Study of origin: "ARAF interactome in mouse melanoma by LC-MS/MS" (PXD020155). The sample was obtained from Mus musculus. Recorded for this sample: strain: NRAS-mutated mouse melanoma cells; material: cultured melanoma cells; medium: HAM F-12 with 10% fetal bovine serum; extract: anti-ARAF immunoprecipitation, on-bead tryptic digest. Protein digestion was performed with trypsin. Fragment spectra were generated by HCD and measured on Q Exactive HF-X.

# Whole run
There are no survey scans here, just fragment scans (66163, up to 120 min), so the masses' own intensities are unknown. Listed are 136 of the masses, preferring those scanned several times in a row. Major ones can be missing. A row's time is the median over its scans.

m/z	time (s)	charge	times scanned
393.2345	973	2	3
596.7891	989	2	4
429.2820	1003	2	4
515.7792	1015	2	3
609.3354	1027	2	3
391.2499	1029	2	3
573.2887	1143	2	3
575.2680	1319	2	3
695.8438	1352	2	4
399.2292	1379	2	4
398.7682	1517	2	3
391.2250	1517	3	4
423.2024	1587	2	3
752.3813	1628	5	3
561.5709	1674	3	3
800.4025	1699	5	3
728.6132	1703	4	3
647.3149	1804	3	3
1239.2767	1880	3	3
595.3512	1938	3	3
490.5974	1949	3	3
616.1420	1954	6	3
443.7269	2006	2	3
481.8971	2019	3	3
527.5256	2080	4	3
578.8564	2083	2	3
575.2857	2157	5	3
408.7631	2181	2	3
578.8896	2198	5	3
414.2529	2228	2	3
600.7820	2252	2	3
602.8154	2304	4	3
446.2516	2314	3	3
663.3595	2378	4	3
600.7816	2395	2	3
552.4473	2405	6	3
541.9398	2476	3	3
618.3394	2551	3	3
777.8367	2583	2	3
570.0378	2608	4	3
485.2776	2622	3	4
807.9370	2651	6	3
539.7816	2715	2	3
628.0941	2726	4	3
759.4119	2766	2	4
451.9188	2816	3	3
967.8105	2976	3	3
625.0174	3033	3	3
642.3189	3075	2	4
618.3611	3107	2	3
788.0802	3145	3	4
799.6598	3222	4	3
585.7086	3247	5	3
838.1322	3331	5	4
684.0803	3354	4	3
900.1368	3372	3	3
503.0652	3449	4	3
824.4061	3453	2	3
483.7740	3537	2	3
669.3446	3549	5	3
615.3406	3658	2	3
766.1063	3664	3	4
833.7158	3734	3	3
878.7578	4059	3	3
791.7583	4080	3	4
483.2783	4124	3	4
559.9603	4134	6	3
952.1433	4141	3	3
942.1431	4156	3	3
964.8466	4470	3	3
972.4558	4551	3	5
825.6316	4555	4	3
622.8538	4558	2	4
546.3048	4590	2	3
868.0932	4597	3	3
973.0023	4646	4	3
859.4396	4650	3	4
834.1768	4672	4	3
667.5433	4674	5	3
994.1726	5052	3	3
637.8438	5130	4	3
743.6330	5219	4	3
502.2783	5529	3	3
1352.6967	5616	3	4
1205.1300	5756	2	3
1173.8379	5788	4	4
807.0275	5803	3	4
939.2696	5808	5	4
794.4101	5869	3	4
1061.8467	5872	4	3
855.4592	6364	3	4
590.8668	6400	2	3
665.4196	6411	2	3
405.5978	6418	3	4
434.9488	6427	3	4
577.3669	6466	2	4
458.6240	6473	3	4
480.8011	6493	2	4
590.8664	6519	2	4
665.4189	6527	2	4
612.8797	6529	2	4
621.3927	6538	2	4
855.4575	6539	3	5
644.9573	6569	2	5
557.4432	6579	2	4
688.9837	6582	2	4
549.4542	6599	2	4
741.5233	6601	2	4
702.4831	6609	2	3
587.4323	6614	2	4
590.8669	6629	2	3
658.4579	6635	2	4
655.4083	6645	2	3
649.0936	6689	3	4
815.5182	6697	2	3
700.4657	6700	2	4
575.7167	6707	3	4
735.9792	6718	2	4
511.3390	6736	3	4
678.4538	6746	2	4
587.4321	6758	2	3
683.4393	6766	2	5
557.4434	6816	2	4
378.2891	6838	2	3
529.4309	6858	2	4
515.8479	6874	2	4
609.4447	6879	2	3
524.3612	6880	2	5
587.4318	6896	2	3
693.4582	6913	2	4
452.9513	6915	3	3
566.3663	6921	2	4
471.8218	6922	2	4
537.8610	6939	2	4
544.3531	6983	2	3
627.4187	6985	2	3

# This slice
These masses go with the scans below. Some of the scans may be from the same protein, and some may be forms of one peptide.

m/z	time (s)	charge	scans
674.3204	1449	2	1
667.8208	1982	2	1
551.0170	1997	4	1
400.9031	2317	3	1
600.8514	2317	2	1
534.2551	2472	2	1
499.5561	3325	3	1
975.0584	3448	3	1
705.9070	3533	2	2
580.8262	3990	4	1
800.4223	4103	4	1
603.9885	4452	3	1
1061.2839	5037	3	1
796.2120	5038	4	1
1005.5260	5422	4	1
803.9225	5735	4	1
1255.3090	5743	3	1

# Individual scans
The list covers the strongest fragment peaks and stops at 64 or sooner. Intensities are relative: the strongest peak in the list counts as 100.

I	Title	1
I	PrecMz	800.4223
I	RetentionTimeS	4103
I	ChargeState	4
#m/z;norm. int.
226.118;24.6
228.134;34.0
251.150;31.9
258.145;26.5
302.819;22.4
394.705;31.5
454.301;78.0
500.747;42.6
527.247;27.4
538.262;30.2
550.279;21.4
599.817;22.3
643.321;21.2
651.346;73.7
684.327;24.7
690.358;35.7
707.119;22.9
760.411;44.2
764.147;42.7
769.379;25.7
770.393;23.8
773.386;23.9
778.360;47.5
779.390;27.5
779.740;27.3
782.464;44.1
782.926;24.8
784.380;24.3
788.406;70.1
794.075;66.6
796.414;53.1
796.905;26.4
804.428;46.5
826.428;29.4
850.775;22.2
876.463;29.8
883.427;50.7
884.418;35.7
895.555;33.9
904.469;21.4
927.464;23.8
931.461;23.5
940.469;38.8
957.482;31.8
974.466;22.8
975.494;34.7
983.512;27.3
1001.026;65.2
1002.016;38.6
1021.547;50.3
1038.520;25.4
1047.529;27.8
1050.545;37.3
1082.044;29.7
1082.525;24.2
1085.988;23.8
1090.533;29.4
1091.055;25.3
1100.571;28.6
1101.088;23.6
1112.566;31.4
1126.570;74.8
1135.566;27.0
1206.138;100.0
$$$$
Fragment ions: 782.926 is y13 2+, 1001.026 is y17 2+, 1050.545 is y18 2+ +V, 1206.138 is y21 2+ +PDV, 804.428 is y21 3+, 538.262 is b5, 651.346 is b6 +L, 788.406 is b7 +H, 394.705 is b7 2+, 500.747 is b9 2+ +PD, 550.279 is b10 2+ +V, 599.817 is b11 2+ +V, 643.321 is b12 2+ +S, 904.469 is b24 3+, 258.145 is y2-H2O, 770.393 is b7-H2O, 760.411 is a7
Putative peptide: HGITELHPDVVSYVSHATQQRLQNLVEK
Match probability: 90%
Protein: TATA-box binding protein associated factor 4 (Taf4, E9QAP7)

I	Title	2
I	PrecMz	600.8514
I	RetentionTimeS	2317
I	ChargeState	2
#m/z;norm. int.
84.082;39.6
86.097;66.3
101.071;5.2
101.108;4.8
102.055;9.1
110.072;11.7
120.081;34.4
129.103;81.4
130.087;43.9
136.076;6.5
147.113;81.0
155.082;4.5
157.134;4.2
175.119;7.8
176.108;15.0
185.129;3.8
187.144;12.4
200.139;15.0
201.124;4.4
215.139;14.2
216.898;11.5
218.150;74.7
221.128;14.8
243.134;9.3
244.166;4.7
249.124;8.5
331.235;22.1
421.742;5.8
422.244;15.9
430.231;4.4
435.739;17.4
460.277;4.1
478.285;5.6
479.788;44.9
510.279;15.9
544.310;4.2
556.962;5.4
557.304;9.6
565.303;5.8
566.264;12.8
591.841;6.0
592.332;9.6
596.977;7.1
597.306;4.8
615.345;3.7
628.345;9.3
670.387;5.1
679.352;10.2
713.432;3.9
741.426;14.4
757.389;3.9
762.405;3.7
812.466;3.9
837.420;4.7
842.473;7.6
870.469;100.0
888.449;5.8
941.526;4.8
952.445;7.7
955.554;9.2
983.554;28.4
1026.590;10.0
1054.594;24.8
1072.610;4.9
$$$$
Fragment ions: 147.113 is y1 +K, 218.150 is y2 +A, 331.235 is y3 +I, 460.277 is y4 +E, 479.788 is y9 2+, 544.310 is y10 2+ +E, 243.134 is b2 +LE, 557.304 is b5 +SRA, 670.387 is b6 +L, 741.426 is b7 +A, 870.469 is b8 +E, 435.739 is b8 2+, 983.554 is b9 +I, 1054.594 is b10 +A, 129.103 is y1-H2O, 130.087 is y1-NH3, 200.139 is y2-H2O, 201.124 is y2-NH3, 215.139 is a2, 713.432 is a7, 842.473 is a8, 955.554 is a9, 1026.590 is a10, 591.841 is prec-H2O 2+, 157.134 is AL-CO internal, 185.129 is AL internal, 84.082 is Imm-K-NH3, 86.097 is Imm-L/I, 101.108 is Imm-K, 102.055 is Imm-E
Putative peptide: LESRALAEIAK
Match probability: 99%
Protein: Splicing factor, proline- and glutamine-rich (Sfpq, Q8VIJ6)

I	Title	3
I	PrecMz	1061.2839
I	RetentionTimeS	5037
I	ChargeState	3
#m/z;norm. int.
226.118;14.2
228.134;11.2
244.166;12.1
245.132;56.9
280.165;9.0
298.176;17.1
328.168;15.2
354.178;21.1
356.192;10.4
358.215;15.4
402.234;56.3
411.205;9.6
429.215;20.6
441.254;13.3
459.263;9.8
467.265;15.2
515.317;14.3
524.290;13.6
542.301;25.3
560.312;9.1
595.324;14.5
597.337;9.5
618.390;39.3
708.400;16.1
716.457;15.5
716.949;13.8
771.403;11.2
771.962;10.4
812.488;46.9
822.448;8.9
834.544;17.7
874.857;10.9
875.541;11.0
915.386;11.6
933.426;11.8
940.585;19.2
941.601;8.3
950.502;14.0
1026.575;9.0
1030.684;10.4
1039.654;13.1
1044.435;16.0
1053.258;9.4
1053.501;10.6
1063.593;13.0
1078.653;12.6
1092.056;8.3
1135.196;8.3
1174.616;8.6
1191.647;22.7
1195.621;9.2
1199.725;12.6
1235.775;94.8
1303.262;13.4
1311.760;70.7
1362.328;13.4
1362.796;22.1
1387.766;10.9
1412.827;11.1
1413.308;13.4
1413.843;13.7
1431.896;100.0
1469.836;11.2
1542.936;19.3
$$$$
Fragment ions: 402.234 is y4, 515.317 is y5 +L, 812.488 is y8 +PTV, 940.585 is y9 +K, 1039.654 is y10 +V, 1235.775 is y12 +PV, 618.390 is y12 2+, 1431.896 is y14 +PV, 716.457 is y14 2+, 1078.653 is y20 2+, 1135.196 is y21 2+ +I, 1311.760 is y24 2+ +PQQ, 1412.827 is y26 2+ +TT, 245.132 is b2 +IM, 358.215 is b3 +L, 459.263 is b4 +T, 560.312 is b5 +T, 1026.575 is b9, 1542.936 is y15-NH3, 771.962 is y15-NH3 2+, 1303.262 is y24-NH3 2+, 441.254 is b4-H2O, 542.301 is b5-H2O, 226.118 is PQ internal, 228.134 is LN internal, 280.165 is PTV-H2O internal, 298.176 is PTV internal, 354.178 is PQQ internal, 356.192 is QLN internal, 467.265 is PQQI internal, 595.324 is PQQIQ internal, 708.400 is PQQIQL internal
Putative peptide: IMLTTPQQIQLNQLQPVPVVKPTVLPGTK
Match probability: 90%
Protein: TATA-box binding protein associated factor 4 (Taf4, E9QAP7)

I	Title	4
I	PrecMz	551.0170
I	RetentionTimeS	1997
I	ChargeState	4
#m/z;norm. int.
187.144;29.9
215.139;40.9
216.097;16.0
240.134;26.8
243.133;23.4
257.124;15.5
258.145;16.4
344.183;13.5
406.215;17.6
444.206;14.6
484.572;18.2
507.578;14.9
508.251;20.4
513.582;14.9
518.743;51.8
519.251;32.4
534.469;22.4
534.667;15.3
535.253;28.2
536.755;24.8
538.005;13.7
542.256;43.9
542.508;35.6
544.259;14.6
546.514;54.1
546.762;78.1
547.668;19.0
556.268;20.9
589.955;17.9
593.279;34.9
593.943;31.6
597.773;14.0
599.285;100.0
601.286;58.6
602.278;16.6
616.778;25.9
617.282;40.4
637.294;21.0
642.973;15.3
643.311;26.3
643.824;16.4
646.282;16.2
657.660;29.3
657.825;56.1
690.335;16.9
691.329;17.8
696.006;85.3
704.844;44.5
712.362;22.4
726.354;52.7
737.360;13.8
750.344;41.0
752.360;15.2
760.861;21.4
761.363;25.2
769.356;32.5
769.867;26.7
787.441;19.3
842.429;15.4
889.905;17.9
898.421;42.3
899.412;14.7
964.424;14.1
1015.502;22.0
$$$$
Fragment ions: 406.215 is y3 +MQK, 535.253 is y4 +E, 750.344 is y6 +SQ, 444.206 is y7 2+ +H, 536.755 is b8 2+, 601.286 is b9 2+ +E, 657.825 is b10 2+ +L, 726.354 is b11 2+ +H, 484.572 is b11 3+, 769.867 is b12 2+ +S, 513.582 is b12 3+, 556.268 is b13 3+ +Q, 898.421 is b14 2+ +E, 599.285 is b14 3+, 642.973 is b15 3+ +M, 258.145 is y2-NH3, 646.282 is y5-NH3, 760.861 is b12-H2O 2+, 761.363 is b12-NH3 2+, 889.905 is b14-NH3 2+, 546.514 is prec-H2O 4+, 546.762 is prec-NH3 4+, 215.139 is EL-CO internal, 216.097 is SQ internal, 243.133 is EL internal, 643.311 is b15 3+ iso1
Putative peptide: QEELRRMEELHSQEMQK
Match probability: 99%
Protein: Splicing factor, proline- and glutamine-rich (Sfpq, Q8VIJ6)

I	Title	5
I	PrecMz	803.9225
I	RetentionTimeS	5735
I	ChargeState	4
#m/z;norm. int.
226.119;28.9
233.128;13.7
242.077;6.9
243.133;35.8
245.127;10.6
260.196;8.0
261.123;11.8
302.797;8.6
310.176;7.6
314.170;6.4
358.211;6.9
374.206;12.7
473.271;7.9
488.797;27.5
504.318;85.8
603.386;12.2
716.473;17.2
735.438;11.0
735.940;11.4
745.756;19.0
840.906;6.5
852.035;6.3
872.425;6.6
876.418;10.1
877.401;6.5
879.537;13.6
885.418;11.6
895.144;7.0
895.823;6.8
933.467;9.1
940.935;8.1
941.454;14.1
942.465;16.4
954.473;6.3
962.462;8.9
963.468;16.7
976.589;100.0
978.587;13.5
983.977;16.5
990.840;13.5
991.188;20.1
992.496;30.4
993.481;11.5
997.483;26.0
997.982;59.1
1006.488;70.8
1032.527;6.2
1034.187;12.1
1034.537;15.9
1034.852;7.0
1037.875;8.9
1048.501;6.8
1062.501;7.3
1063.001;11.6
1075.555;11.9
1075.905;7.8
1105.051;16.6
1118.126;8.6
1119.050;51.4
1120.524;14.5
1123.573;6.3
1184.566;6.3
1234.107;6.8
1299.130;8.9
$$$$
Fragment ions: 260.196 is y2 +LK, 504.318 is y4 +PF, 603.386 is y5 +V, 716.473 is y6 +L, 879.537 is y7 +Y, 976.589 is y8 +P, 488.797 is y8 2+, 990.840 is y25 3+, 243.133 is b2 +IE, 314.170 is b3 +A, 1006.488 is b17 2+, 1119.050 is b19 2+ +PQ, 997.483 is b17-H2O 2+, 997.982 is b17-NH3 2+, 226.119 is PQ internal, 233.128 is PY-CO internal, 245.127 is PF internal, 261.123 is PY internal, 358.211 is PFL internal, 374.206 is PYL internal
Putative peptide: IEAEDFTSRLYRELNSSPQPYLVPFLK
Match probability: 90%
Protein: TATA-box binding protein associated factor 4 (Taf4, E9QAP7)

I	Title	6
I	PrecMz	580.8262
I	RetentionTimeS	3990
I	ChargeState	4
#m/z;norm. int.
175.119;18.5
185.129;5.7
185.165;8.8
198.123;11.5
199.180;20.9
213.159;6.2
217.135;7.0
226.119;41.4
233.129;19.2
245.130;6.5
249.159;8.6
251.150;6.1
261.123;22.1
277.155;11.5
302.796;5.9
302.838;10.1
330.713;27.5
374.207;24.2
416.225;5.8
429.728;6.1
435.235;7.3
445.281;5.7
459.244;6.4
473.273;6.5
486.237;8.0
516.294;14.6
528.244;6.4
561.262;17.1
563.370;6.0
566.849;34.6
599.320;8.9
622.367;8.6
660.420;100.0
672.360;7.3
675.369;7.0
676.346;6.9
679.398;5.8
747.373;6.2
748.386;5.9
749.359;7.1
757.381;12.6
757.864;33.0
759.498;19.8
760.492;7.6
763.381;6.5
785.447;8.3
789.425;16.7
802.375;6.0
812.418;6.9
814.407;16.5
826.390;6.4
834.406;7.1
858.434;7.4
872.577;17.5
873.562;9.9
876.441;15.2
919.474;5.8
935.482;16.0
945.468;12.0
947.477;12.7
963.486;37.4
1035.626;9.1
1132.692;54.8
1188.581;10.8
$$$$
Fragment ions: 175.119 is y1 +R, 563.370 is y4 +FLK, 660.420 is y5 +P, 330.713 is y5 2+, 759.498 is y6 +V, 872.577 is y7 +L, 1035.626 is y8 +Y, 1132.692 is y9 +P, 566.849 is y9 2+, 679.398 is y11 2+ +PQ, 277.155 is b2 +LY, 217.135 is b3 2+ +R, 675.369 is b5 +EL, 789.425 is b6 +N, 876.441 is b7 +S, 963.486 is b8 +S, 1188.581 is b10 +PQ, 622.367 is y10-NH3 2+, 416.225 is b3-NH3, 858.434 is b7-H2O, 429.728 is b7-H2O 2+, 945.468 is b8-H2O, 249.159 is a2, 185.165 is LV-CO internal, 198.123 is PQ-CO internal, 213.159 is LV internal, 226.119 is PQ internal, 233.129 is PY-CO internal, 245.130 is PF internal, 261.123 is PY internal, 374.207 is PYL internal, 473.273 is PYLV internal, 486.237 is PQPY internal, 599.320 is PQPYL internal
Putative peptide: LYRELNSSPQPYLVPFLKR
Match probability: 99%
Protein: TATA-box binding protein associated factor 4 (Taf4, E9QAP7)

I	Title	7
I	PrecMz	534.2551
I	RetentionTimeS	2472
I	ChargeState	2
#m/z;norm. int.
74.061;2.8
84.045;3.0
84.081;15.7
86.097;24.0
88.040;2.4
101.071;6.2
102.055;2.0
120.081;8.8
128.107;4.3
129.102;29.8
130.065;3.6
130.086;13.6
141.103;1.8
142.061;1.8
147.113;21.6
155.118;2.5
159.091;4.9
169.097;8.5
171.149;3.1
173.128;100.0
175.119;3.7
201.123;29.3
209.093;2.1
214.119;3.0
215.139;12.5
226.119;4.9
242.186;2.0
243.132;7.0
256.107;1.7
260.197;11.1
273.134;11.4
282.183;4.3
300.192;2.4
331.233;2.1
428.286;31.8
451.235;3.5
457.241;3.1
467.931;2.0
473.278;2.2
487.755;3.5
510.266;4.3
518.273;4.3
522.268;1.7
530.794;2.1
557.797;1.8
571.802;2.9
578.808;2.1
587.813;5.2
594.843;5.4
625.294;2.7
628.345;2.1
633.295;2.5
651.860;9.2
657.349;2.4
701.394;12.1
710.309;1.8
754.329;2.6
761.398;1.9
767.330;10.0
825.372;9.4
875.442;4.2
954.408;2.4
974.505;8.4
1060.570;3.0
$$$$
Fragment ions: 175.119 is y1 +R, 510.266 is y4 +FTS, 625.294 is y5 +D, 754.329 is y6 +E, 825.372 is y7 +A, 954.408 is y8 +E, 243.132 is b2 +IE, 215.139 is a2, 74.061 is Imm-T, 84.045 is Imm-E-H2O, 86.097 is Imm-L/I, 88.040 is Imm-D, 102.055 is Imm-E, 120.081 is Imm-F
Putative peptide: IEAEDFTSR
Match probability: 99%
Protein: TATA-box binding protein associated factor 4 (Taf4, E9QAP7)

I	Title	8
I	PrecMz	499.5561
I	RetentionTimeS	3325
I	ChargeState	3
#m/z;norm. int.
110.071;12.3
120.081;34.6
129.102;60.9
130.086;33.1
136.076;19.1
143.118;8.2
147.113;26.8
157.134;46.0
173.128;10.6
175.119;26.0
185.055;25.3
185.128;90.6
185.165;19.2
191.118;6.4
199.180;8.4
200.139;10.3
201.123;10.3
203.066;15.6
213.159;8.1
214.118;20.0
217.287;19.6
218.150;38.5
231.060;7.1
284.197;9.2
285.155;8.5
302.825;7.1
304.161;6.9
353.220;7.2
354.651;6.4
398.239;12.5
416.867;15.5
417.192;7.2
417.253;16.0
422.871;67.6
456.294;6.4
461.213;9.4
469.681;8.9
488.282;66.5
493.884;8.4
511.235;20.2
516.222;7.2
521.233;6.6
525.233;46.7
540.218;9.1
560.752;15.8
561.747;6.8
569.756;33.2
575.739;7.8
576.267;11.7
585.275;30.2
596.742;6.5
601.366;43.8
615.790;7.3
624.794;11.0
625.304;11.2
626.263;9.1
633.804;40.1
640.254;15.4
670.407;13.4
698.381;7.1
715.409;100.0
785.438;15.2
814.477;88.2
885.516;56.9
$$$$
Fragment ions: nothing assigned
Putative peptide: none found
Some peaks fit a peptide that may have been co-isolated: IAVNIALER [z=2] - 175.119 is y1, 185.128 is b2, 284.197 is b3, 304.161 is y2, 398.239 is b4, 488.282 is y4, 601.366 is y5, 715.409 is y6, 814.477 is y7, 885.516 is y8

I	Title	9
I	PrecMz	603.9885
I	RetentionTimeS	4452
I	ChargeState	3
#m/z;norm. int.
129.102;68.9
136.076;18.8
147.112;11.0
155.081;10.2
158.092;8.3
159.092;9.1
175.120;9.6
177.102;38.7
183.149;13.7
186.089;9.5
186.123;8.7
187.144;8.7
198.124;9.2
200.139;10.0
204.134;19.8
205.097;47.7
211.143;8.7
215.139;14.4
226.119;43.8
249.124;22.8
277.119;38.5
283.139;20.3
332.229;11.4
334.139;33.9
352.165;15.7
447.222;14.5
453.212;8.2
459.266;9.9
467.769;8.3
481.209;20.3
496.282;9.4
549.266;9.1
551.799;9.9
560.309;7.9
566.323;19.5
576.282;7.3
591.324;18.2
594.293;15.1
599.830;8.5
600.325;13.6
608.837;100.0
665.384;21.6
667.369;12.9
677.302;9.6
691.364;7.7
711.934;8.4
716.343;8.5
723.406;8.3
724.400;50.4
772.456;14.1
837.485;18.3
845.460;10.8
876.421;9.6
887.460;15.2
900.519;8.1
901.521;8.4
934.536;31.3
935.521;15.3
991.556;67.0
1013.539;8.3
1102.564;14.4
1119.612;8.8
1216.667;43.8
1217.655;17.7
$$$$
Fragment ions: 147.112 is y1 +K, 204.134 is y2 +G, 332.229 is y3 +K, 566.323 is y5 +SF, 667.369 is y6 +T, 724.400 is y7 +G, 837.485 is y8 +L, 934.536 is y9 +P, 467.769 is y9 2+, 991.556 is y10 +G, 496.282 is y10 2+, 1119.612 is y11 +Q, 560.309 is y11 2+, 1216.667 is y12 +P, 608.837 is y12 2+, 665.384 is y13 2+ +L, 205.097 is b2 +FG, 352.165 is b3 +F, 481.209 is b4 +E, 594.293 is b5 +L, 876.421 is b8 +PQG, 129.102 is y1-H2O, 186.123 is y2-H2O, 459.266 is y9-NH3 2+, 551.799 is y11-NH3 2+, 599.830 is y12-H2O 2+, 600.325 is y12-NH3 2+, 576.282 is b5-H2O, 177.102 is a2, 453.212 is a4, 155.081 is GP internal, 158.092 is QG-CO internal, 183.149 is LP-CO internal, 186.089 is QG internal, 198.124 is PQ-CO internal, 211.143 is LP internal, 226.119 is PQ internal, 249.124 is FE-CO internal, 277.119 is FE internal, 283.139 is PQG internal, 334.139 is GFE internal, 447.222 is GFEL internal
Putative peptide: FGFELPQGPLGTSFKGK
Match probability: 99%
Protein: Thioredoxin-interacting protein (Txnip, Q8BG60)

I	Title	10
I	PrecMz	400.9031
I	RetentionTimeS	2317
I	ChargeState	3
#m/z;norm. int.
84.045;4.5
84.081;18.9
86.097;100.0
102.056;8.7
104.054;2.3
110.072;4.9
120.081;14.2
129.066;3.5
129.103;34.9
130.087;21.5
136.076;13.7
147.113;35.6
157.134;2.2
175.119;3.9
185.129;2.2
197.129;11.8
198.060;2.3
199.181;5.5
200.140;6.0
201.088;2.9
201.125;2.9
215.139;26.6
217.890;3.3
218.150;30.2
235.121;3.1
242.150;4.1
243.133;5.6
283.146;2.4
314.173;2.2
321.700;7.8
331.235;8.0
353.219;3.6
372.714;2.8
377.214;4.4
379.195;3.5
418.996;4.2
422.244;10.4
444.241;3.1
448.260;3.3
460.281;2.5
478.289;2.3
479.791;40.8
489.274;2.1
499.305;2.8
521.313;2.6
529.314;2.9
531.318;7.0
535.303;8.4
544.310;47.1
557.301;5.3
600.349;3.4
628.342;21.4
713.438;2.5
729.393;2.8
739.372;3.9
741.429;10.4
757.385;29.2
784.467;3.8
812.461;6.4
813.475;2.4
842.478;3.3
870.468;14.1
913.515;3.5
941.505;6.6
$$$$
The same neutral mass as scan 2, at another charge and at about the same time. Recurring here: that scan's b7, b8, y1, y2, y3, y4, y9 2+ and y10 2+.
Fragment ions: 147.113 is y1 +K, 218.150 is y2 +A, 331.235 is y3 +I, 460.281 is y4 +E, 531.318 is y5 +A, 479.791 is y9 2+, 544.310 is y10 2+ +E, 243.133 is b2 +LE, 557.301 is b5 +SRA, 741.429 is b7 +LA, 870.468 is b8 +E, 129.103 is y1-H2O, 130.087 is y1-NH3, 200.140 is y2-H2O, 201.125 is y2-NH3, 535.303 is y10-H2O 2+, 235.121 is b4-NH3 2+, 215.139 is a2, 529.314 is a5, 842.478 is a8, 157.134 is AL-CO internal, 185.129 is AL internal, 201.088 is AE internal, 314.173 is LAE internal, 84.045 is Imm-E-H2O, 84.081 is Imm-K-NH3, 86.097 is Imm-L/I, 102.056 is Imm-E
Putative peptide: LESRALAEIAK
Match probability: 99%
Protein: Splicing factor, proline- and glutamine-rich (Sfpq, Q8VIJ6)

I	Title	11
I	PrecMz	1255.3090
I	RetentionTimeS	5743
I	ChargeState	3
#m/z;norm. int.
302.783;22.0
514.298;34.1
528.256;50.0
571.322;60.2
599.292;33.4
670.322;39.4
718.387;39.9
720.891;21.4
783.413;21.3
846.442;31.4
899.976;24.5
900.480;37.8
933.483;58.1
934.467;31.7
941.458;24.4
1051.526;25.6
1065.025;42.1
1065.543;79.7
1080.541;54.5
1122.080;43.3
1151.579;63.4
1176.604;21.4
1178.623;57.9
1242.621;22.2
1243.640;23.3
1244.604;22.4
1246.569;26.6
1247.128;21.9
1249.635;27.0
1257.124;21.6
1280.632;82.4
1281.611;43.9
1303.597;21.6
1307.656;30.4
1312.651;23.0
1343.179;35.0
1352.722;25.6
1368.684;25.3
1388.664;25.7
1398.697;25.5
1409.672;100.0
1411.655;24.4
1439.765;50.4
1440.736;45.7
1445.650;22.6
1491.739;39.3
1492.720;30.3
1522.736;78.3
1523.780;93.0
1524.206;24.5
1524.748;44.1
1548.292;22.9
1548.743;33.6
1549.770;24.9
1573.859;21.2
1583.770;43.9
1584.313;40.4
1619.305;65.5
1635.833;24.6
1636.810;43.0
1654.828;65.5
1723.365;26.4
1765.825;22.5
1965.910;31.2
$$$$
Fragment ions: 514.298 is y4, 571.322 is y5 +G, 718.387 is y6 +F, 846.442 is y7 +Q, 933.483 is y8 +S, 1080.541 is y9 +F, 1151.579 is y10 +A, 1280.632 is y11 +E, 1409.672 is y12 +E, 1522.736 is y13 +L, 1635.833 is y14 +L, 528.256 is b5, 599.292 is b6 +A, 670.322 is b7 +A, 783.413 is b8 +L, 1352.722 is b13, 1439.765 is b14 +S, 899.976 is b17 2+ +PYV, 1065.025 is b20 2+ +SNE, 1523.780 is b28 2+, 1249.635 is prec-NH3 3+, 900.480 is b17 2+ iso1
Putative peptide: FATHAAALSVRNLSPYVSNELLEEAFSQFGPIER
Match probability: 99%
Protein: Splicing factor, proline- and glutamine-rich (Sfpq, Q8VIJ6)

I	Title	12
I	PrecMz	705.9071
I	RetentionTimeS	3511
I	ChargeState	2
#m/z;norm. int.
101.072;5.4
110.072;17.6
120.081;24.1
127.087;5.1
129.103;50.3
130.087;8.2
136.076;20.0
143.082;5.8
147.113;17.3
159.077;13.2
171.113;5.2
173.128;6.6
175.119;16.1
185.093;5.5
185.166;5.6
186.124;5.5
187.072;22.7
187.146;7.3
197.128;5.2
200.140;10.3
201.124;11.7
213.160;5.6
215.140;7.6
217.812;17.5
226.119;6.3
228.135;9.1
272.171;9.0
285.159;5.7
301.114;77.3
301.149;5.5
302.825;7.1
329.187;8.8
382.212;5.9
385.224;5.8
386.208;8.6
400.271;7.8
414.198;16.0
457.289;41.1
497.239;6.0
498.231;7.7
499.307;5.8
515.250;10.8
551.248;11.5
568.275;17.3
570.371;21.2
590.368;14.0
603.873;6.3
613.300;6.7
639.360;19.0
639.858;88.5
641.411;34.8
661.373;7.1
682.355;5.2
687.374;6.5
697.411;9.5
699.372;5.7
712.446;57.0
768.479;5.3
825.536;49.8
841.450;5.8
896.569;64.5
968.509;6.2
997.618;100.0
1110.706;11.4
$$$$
Fragment ions: 147.113 is y1 +K, 400.271 is y3 +PR, 457.289 is y4 +G, 570.371 is y5 +I, 641.411 is y6 +A, 712.446 is y7 +A, 825.536 is y8 +L, 896.569 is y9 +A, 997.618 is y10 +T, 499.307 is y10 2+, 1110.706 is y11 +L, 187.072 is b2 +DA, 301.114 is b3 +N, 414.198 is b4 +L, 515.250 is b5 +T, 699.372 is b7 +AL, 841.450 is b9 +AA, 129.103 is y1-H2O, 130.087 is y1-NH3, 603.873 is y12-H2O 2+, 497.239 is b5-H2O, 568.275 is b6-H2O, 159.077 is a2, 143.082 is AA internal, 171.113 is IG internal, 187.146 is LT-CO internal, 197.128 is LT-H2O internal, 200.140 is NL-CO internal, 215.140 is LT internal, 228.135 is NL internal
Putative peptide: DANLTALAAIGPRK
Match probability: 99%
Protein: TATA-box binding protein associated factor 4 (Taf4, E9QAP7)

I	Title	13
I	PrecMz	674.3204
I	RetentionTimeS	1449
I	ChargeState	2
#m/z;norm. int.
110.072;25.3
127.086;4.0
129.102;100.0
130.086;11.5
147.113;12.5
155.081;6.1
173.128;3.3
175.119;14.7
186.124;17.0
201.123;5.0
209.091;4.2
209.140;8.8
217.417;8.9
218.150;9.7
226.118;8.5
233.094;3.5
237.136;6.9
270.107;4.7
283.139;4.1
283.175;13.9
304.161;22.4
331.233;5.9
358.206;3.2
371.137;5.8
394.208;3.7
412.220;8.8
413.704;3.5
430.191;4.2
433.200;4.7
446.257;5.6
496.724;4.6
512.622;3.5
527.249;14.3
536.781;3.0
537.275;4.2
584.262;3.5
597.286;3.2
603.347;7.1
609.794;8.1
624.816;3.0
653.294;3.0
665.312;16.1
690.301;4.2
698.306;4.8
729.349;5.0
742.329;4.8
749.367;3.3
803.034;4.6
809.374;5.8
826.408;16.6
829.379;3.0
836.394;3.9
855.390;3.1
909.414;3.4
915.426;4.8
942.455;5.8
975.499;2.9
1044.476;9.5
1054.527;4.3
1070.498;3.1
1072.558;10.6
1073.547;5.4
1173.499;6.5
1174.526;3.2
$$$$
Fragment ions: 175.119 is y1 +R, 304.161 is y2 +E, 433.200 is y3 +E, 690.301 is y5 +QE, 609.794 is y9 2+, 915.426 is b7, 1044.476 is b8 +E, 1173.499 is b9 +E, 829.379 is y6-NH3, 942.455 is y7-NH3, 1070.498 is y8-NH3, 371.137 is b3-H2O, 233.094 is a2, 665.312 is prec-H2O 2+
Putative peptide: EMQLRQEEER
Match probability: 99%
Protein: Splicing factor, proline- and glutamine-rich (Sfpq, Q8VIJ6)

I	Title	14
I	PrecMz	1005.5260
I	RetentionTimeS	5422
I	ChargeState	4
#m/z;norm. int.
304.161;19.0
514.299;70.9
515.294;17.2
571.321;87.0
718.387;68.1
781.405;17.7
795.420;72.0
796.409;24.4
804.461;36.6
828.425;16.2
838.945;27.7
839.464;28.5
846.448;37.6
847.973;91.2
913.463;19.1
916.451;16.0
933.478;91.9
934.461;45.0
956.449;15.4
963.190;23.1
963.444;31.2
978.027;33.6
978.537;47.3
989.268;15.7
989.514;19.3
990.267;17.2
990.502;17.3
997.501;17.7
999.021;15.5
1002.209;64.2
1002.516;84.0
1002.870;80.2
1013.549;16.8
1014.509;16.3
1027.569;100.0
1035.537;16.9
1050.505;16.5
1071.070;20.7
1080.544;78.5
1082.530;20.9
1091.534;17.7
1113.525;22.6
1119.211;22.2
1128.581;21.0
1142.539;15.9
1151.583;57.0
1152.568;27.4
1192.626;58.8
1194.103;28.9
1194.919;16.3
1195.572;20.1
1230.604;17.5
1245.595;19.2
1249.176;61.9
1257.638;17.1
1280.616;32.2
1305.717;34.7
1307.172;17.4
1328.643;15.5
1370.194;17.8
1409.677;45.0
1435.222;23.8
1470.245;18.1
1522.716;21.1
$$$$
Relative to scan 11, the neutral mass is about 255.17 Da heavier. Shared peaks include scan 11's y5, y6, y7, y8, y9, y10, y11 and y12. Moved by the same mass, divided by the ion's charge: that scan's b17 2+ to 1027.569 (b19 2+ here), b20 2+ to 1192.626 (b22 2+ here).
Fragment ions: 304.161 is y2 +ER, 514.299 is y4 +PI, 571.321 is y5 +G, 718.387 is y6 +F, 846.448 is y7 +Q, 933.478 is y8 +S, 1080.544 is y9 +F, 1151.583 is y10 +A, 1280.616 is y11 +E, 1409.677 is y12 +E, 804.461 is b15 2+, 847.973 is b16 2+ +S, 978.027 is b18 2+ +PY, 1027.569 is b19 2+ +V, 1071.070 is b20 2+ +S, 1192.626 is b22 2+ +NE, 795.420 is b22 3+, 1249.176 is b23 2+ +L, 1305.717 is b24 2+ +L, 828.425 is y7-H2O, 916.451 is y8-NH3, 839.464 is b16-NH3 2+, 978.537 is b18 2+ iso1
Putative peptide: VRFATHAAALSVRNLSPYVSNELLEEAFSQFGPIER
Match probability: 90%
Protein: Splicing factor, proline- and glutamine-rich (Sfpq, Q8VIJ6)

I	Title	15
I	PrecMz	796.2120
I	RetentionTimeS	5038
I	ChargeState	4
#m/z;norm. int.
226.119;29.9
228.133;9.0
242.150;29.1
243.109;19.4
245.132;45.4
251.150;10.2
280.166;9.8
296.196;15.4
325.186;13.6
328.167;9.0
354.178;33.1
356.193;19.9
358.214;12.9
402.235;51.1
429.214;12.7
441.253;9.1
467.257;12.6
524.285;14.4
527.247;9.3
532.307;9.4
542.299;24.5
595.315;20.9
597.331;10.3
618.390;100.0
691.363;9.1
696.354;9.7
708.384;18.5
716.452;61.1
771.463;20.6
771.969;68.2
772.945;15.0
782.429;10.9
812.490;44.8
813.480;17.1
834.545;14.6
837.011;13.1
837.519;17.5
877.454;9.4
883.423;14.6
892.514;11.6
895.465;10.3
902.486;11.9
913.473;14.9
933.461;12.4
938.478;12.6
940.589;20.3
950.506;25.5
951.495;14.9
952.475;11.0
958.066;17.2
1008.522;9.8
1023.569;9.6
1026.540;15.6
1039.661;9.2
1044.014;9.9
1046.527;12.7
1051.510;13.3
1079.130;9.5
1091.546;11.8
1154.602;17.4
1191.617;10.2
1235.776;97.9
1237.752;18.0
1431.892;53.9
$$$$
Same neutral mass as scan 3, at another charge and at about the same time. Recurring here: that scan's y4, y8, y9, y10, y12, y12 2+, y14 and y14 2+.
Fragment ions: 402.235 is y4, 812.490 is y8, 940.589 is y9 +K, 1039.661 is y10 +V, 1235.776 is y12 +PV, 618.390 is y12 2+, 1431.892 is y14 +PV, 716.452 is y14 2+, 837.011 is y16 2+ +LQ, 958.066 is y18 2+ +NQ, 245.132 is b2 +IM, 358.214 is b3 +L, 913.473 is b8, 1154.602 is b10 +IQ, 771.463 is y15-H2O 2+, 771.969 is y15-NH3 2+, 441.253 is b4-H2O, 542.299 is b5-H2O, 895.465 is b8-H2O, 226.119 is PQ internal, 228.133 is LN internal, 242.150 is QI internal, 243.109 is NQ internal, 296.196 is VPV internal, 325.186 is QPV internal, 354.178 is PQQ internal, 356.193 is QLN internal, 467.257 is PQQI internal, 837.519 is y16 2+ iso1
Putative peptide: IMLTTPQQIQLNQLQPVPVVKPTVLPGTK
Match probability: 90%
Protein: TATA-box binding protein associated factor 4 (Taf4, E9QAP7)

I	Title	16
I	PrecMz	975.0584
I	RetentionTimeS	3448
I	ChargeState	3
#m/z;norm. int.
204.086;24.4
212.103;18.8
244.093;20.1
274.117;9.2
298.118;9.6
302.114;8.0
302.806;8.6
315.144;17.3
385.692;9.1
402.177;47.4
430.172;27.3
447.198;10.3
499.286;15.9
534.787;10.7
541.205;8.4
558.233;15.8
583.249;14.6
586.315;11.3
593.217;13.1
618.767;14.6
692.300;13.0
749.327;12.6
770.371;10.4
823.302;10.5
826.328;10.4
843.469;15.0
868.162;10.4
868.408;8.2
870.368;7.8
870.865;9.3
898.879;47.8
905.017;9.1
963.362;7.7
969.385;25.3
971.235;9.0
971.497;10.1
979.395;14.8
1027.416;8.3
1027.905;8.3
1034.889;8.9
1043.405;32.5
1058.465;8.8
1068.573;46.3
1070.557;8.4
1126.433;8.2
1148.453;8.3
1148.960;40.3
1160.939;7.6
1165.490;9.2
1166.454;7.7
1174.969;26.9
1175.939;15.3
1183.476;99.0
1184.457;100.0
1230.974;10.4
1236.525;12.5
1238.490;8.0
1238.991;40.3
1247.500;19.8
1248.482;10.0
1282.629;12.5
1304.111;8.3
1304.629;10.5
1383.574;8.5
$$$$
Fragment ions: nothing assigned
Putative peptide: none found

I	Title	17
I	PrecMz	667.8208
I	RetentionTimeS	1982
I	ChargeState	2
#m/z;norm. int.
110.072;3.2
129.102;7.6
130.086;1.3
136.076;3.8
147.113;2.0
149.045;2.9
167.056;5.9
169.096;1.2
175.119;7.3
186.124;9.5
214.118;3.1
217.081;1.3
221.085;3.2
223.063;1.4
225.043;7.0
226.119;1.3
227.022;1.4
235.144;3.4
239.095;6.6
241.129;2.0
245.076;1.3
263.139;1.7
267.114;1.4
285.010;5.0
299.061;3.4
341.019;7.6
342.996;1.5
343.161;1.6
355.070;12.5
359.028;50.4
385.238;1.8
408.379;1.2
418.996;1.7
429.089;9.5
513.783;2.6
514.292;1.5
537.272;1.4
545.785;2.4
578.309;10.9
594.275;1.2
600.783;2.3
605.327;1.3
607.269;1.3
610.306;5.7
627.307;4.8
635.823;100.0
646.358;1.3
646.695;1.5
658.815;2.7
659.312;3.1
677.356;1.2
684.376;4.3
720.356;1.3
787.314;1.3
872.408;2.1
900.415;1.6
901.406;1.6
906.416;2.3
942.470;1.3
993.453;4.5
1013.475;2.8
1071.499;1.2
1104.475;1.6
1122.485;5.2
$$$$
Fragment ions: 175.119 is y1 +R, 677.356 is y5, 545.785 is y8 2+ +QER, 610.306 is y9 2+ +E, 245.076 is b2 +DE, 787.314 is b6, 900.415 is b7 +I, 1013.475 is b8 +L, 513.783 is y8-CH4SO 2+, 537.272 is y8-NH3 2+, 578.309 is y9-CH4SO 2+, 217.081 is a2, 872.408 is a7, 635.823 is prec-CH4SO 2+, 658.815 is prec-H2O 2+, 659.312 is prec-NH3 2+
Putative peptide: DEQEREILM[Oxidation]R
Match probability: 90%
Protein: TATA-box binding protein associated factor 4 (Taf4, E9QAP7)

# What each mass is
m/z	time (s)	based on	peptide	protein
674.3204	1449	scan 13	EMQLRQEEER	Sfpq
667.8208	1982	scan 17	DEQEREILM[Oxidation]R	Taf4
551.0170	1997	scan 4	QEELRRMEELHSQEMQK	Sfpq
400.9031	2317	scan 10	LESRALAEIAK	Sfpq
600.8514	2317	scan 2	LESRALAEIAK	Sfpq
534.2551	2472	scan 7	IEAEDFTSR	Taf4
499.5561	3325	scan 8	not assigned	-
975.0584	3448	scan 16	not assigned	-
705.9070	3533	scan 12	DANLTALAAIGPRK	Taf4
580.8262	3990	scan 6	LYRELNSSPQPYLVPFLKR	Taf4
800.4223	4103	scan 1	HGITELHPDVVSYVSHATQQRLQNLVEK	Taf4
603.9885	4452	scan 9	FGFELPQGPLGTSFKGK	Txnip
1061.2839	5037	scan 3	IMLTTPQQIQLNQLQPVPVVKPTVLPGTK	Taf4
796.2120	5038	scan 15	IMLTTPQQIQLNQLQPVPVVKPTVLPGTK	Taf4
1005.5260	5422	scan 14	VRFATHAAALSVRNLSPYVSNELLEEAFSQFGPIER	Sfpq
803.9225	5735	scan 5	IEAEDFTSRLYRELNSSPQPYLVPFLK	Taf4
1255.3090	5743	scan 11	FATHAAALSVRNLSPYVSNELLEEAFSQFGPIER	Sfpq

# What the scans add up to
- Scans 1, 3, 5, 6, 7, 12, 15 and 17: 7 peptides of TATA-box binding protein associated factor 4 (Taf4, E9QAP7). These scans cover residues 590-617, 732-760, 846-873, 916-925 and 960-973 of its 1042 residues.
- Scans 2, 4, 10, 11, 13 and 14: 5 peptides of Splicing factor, proline- and glutamine-rich (Sfpq, Q8VIJ6). These scans cover residues 331-341, 356-391, 535-551 and 554-563 of its 699 residues.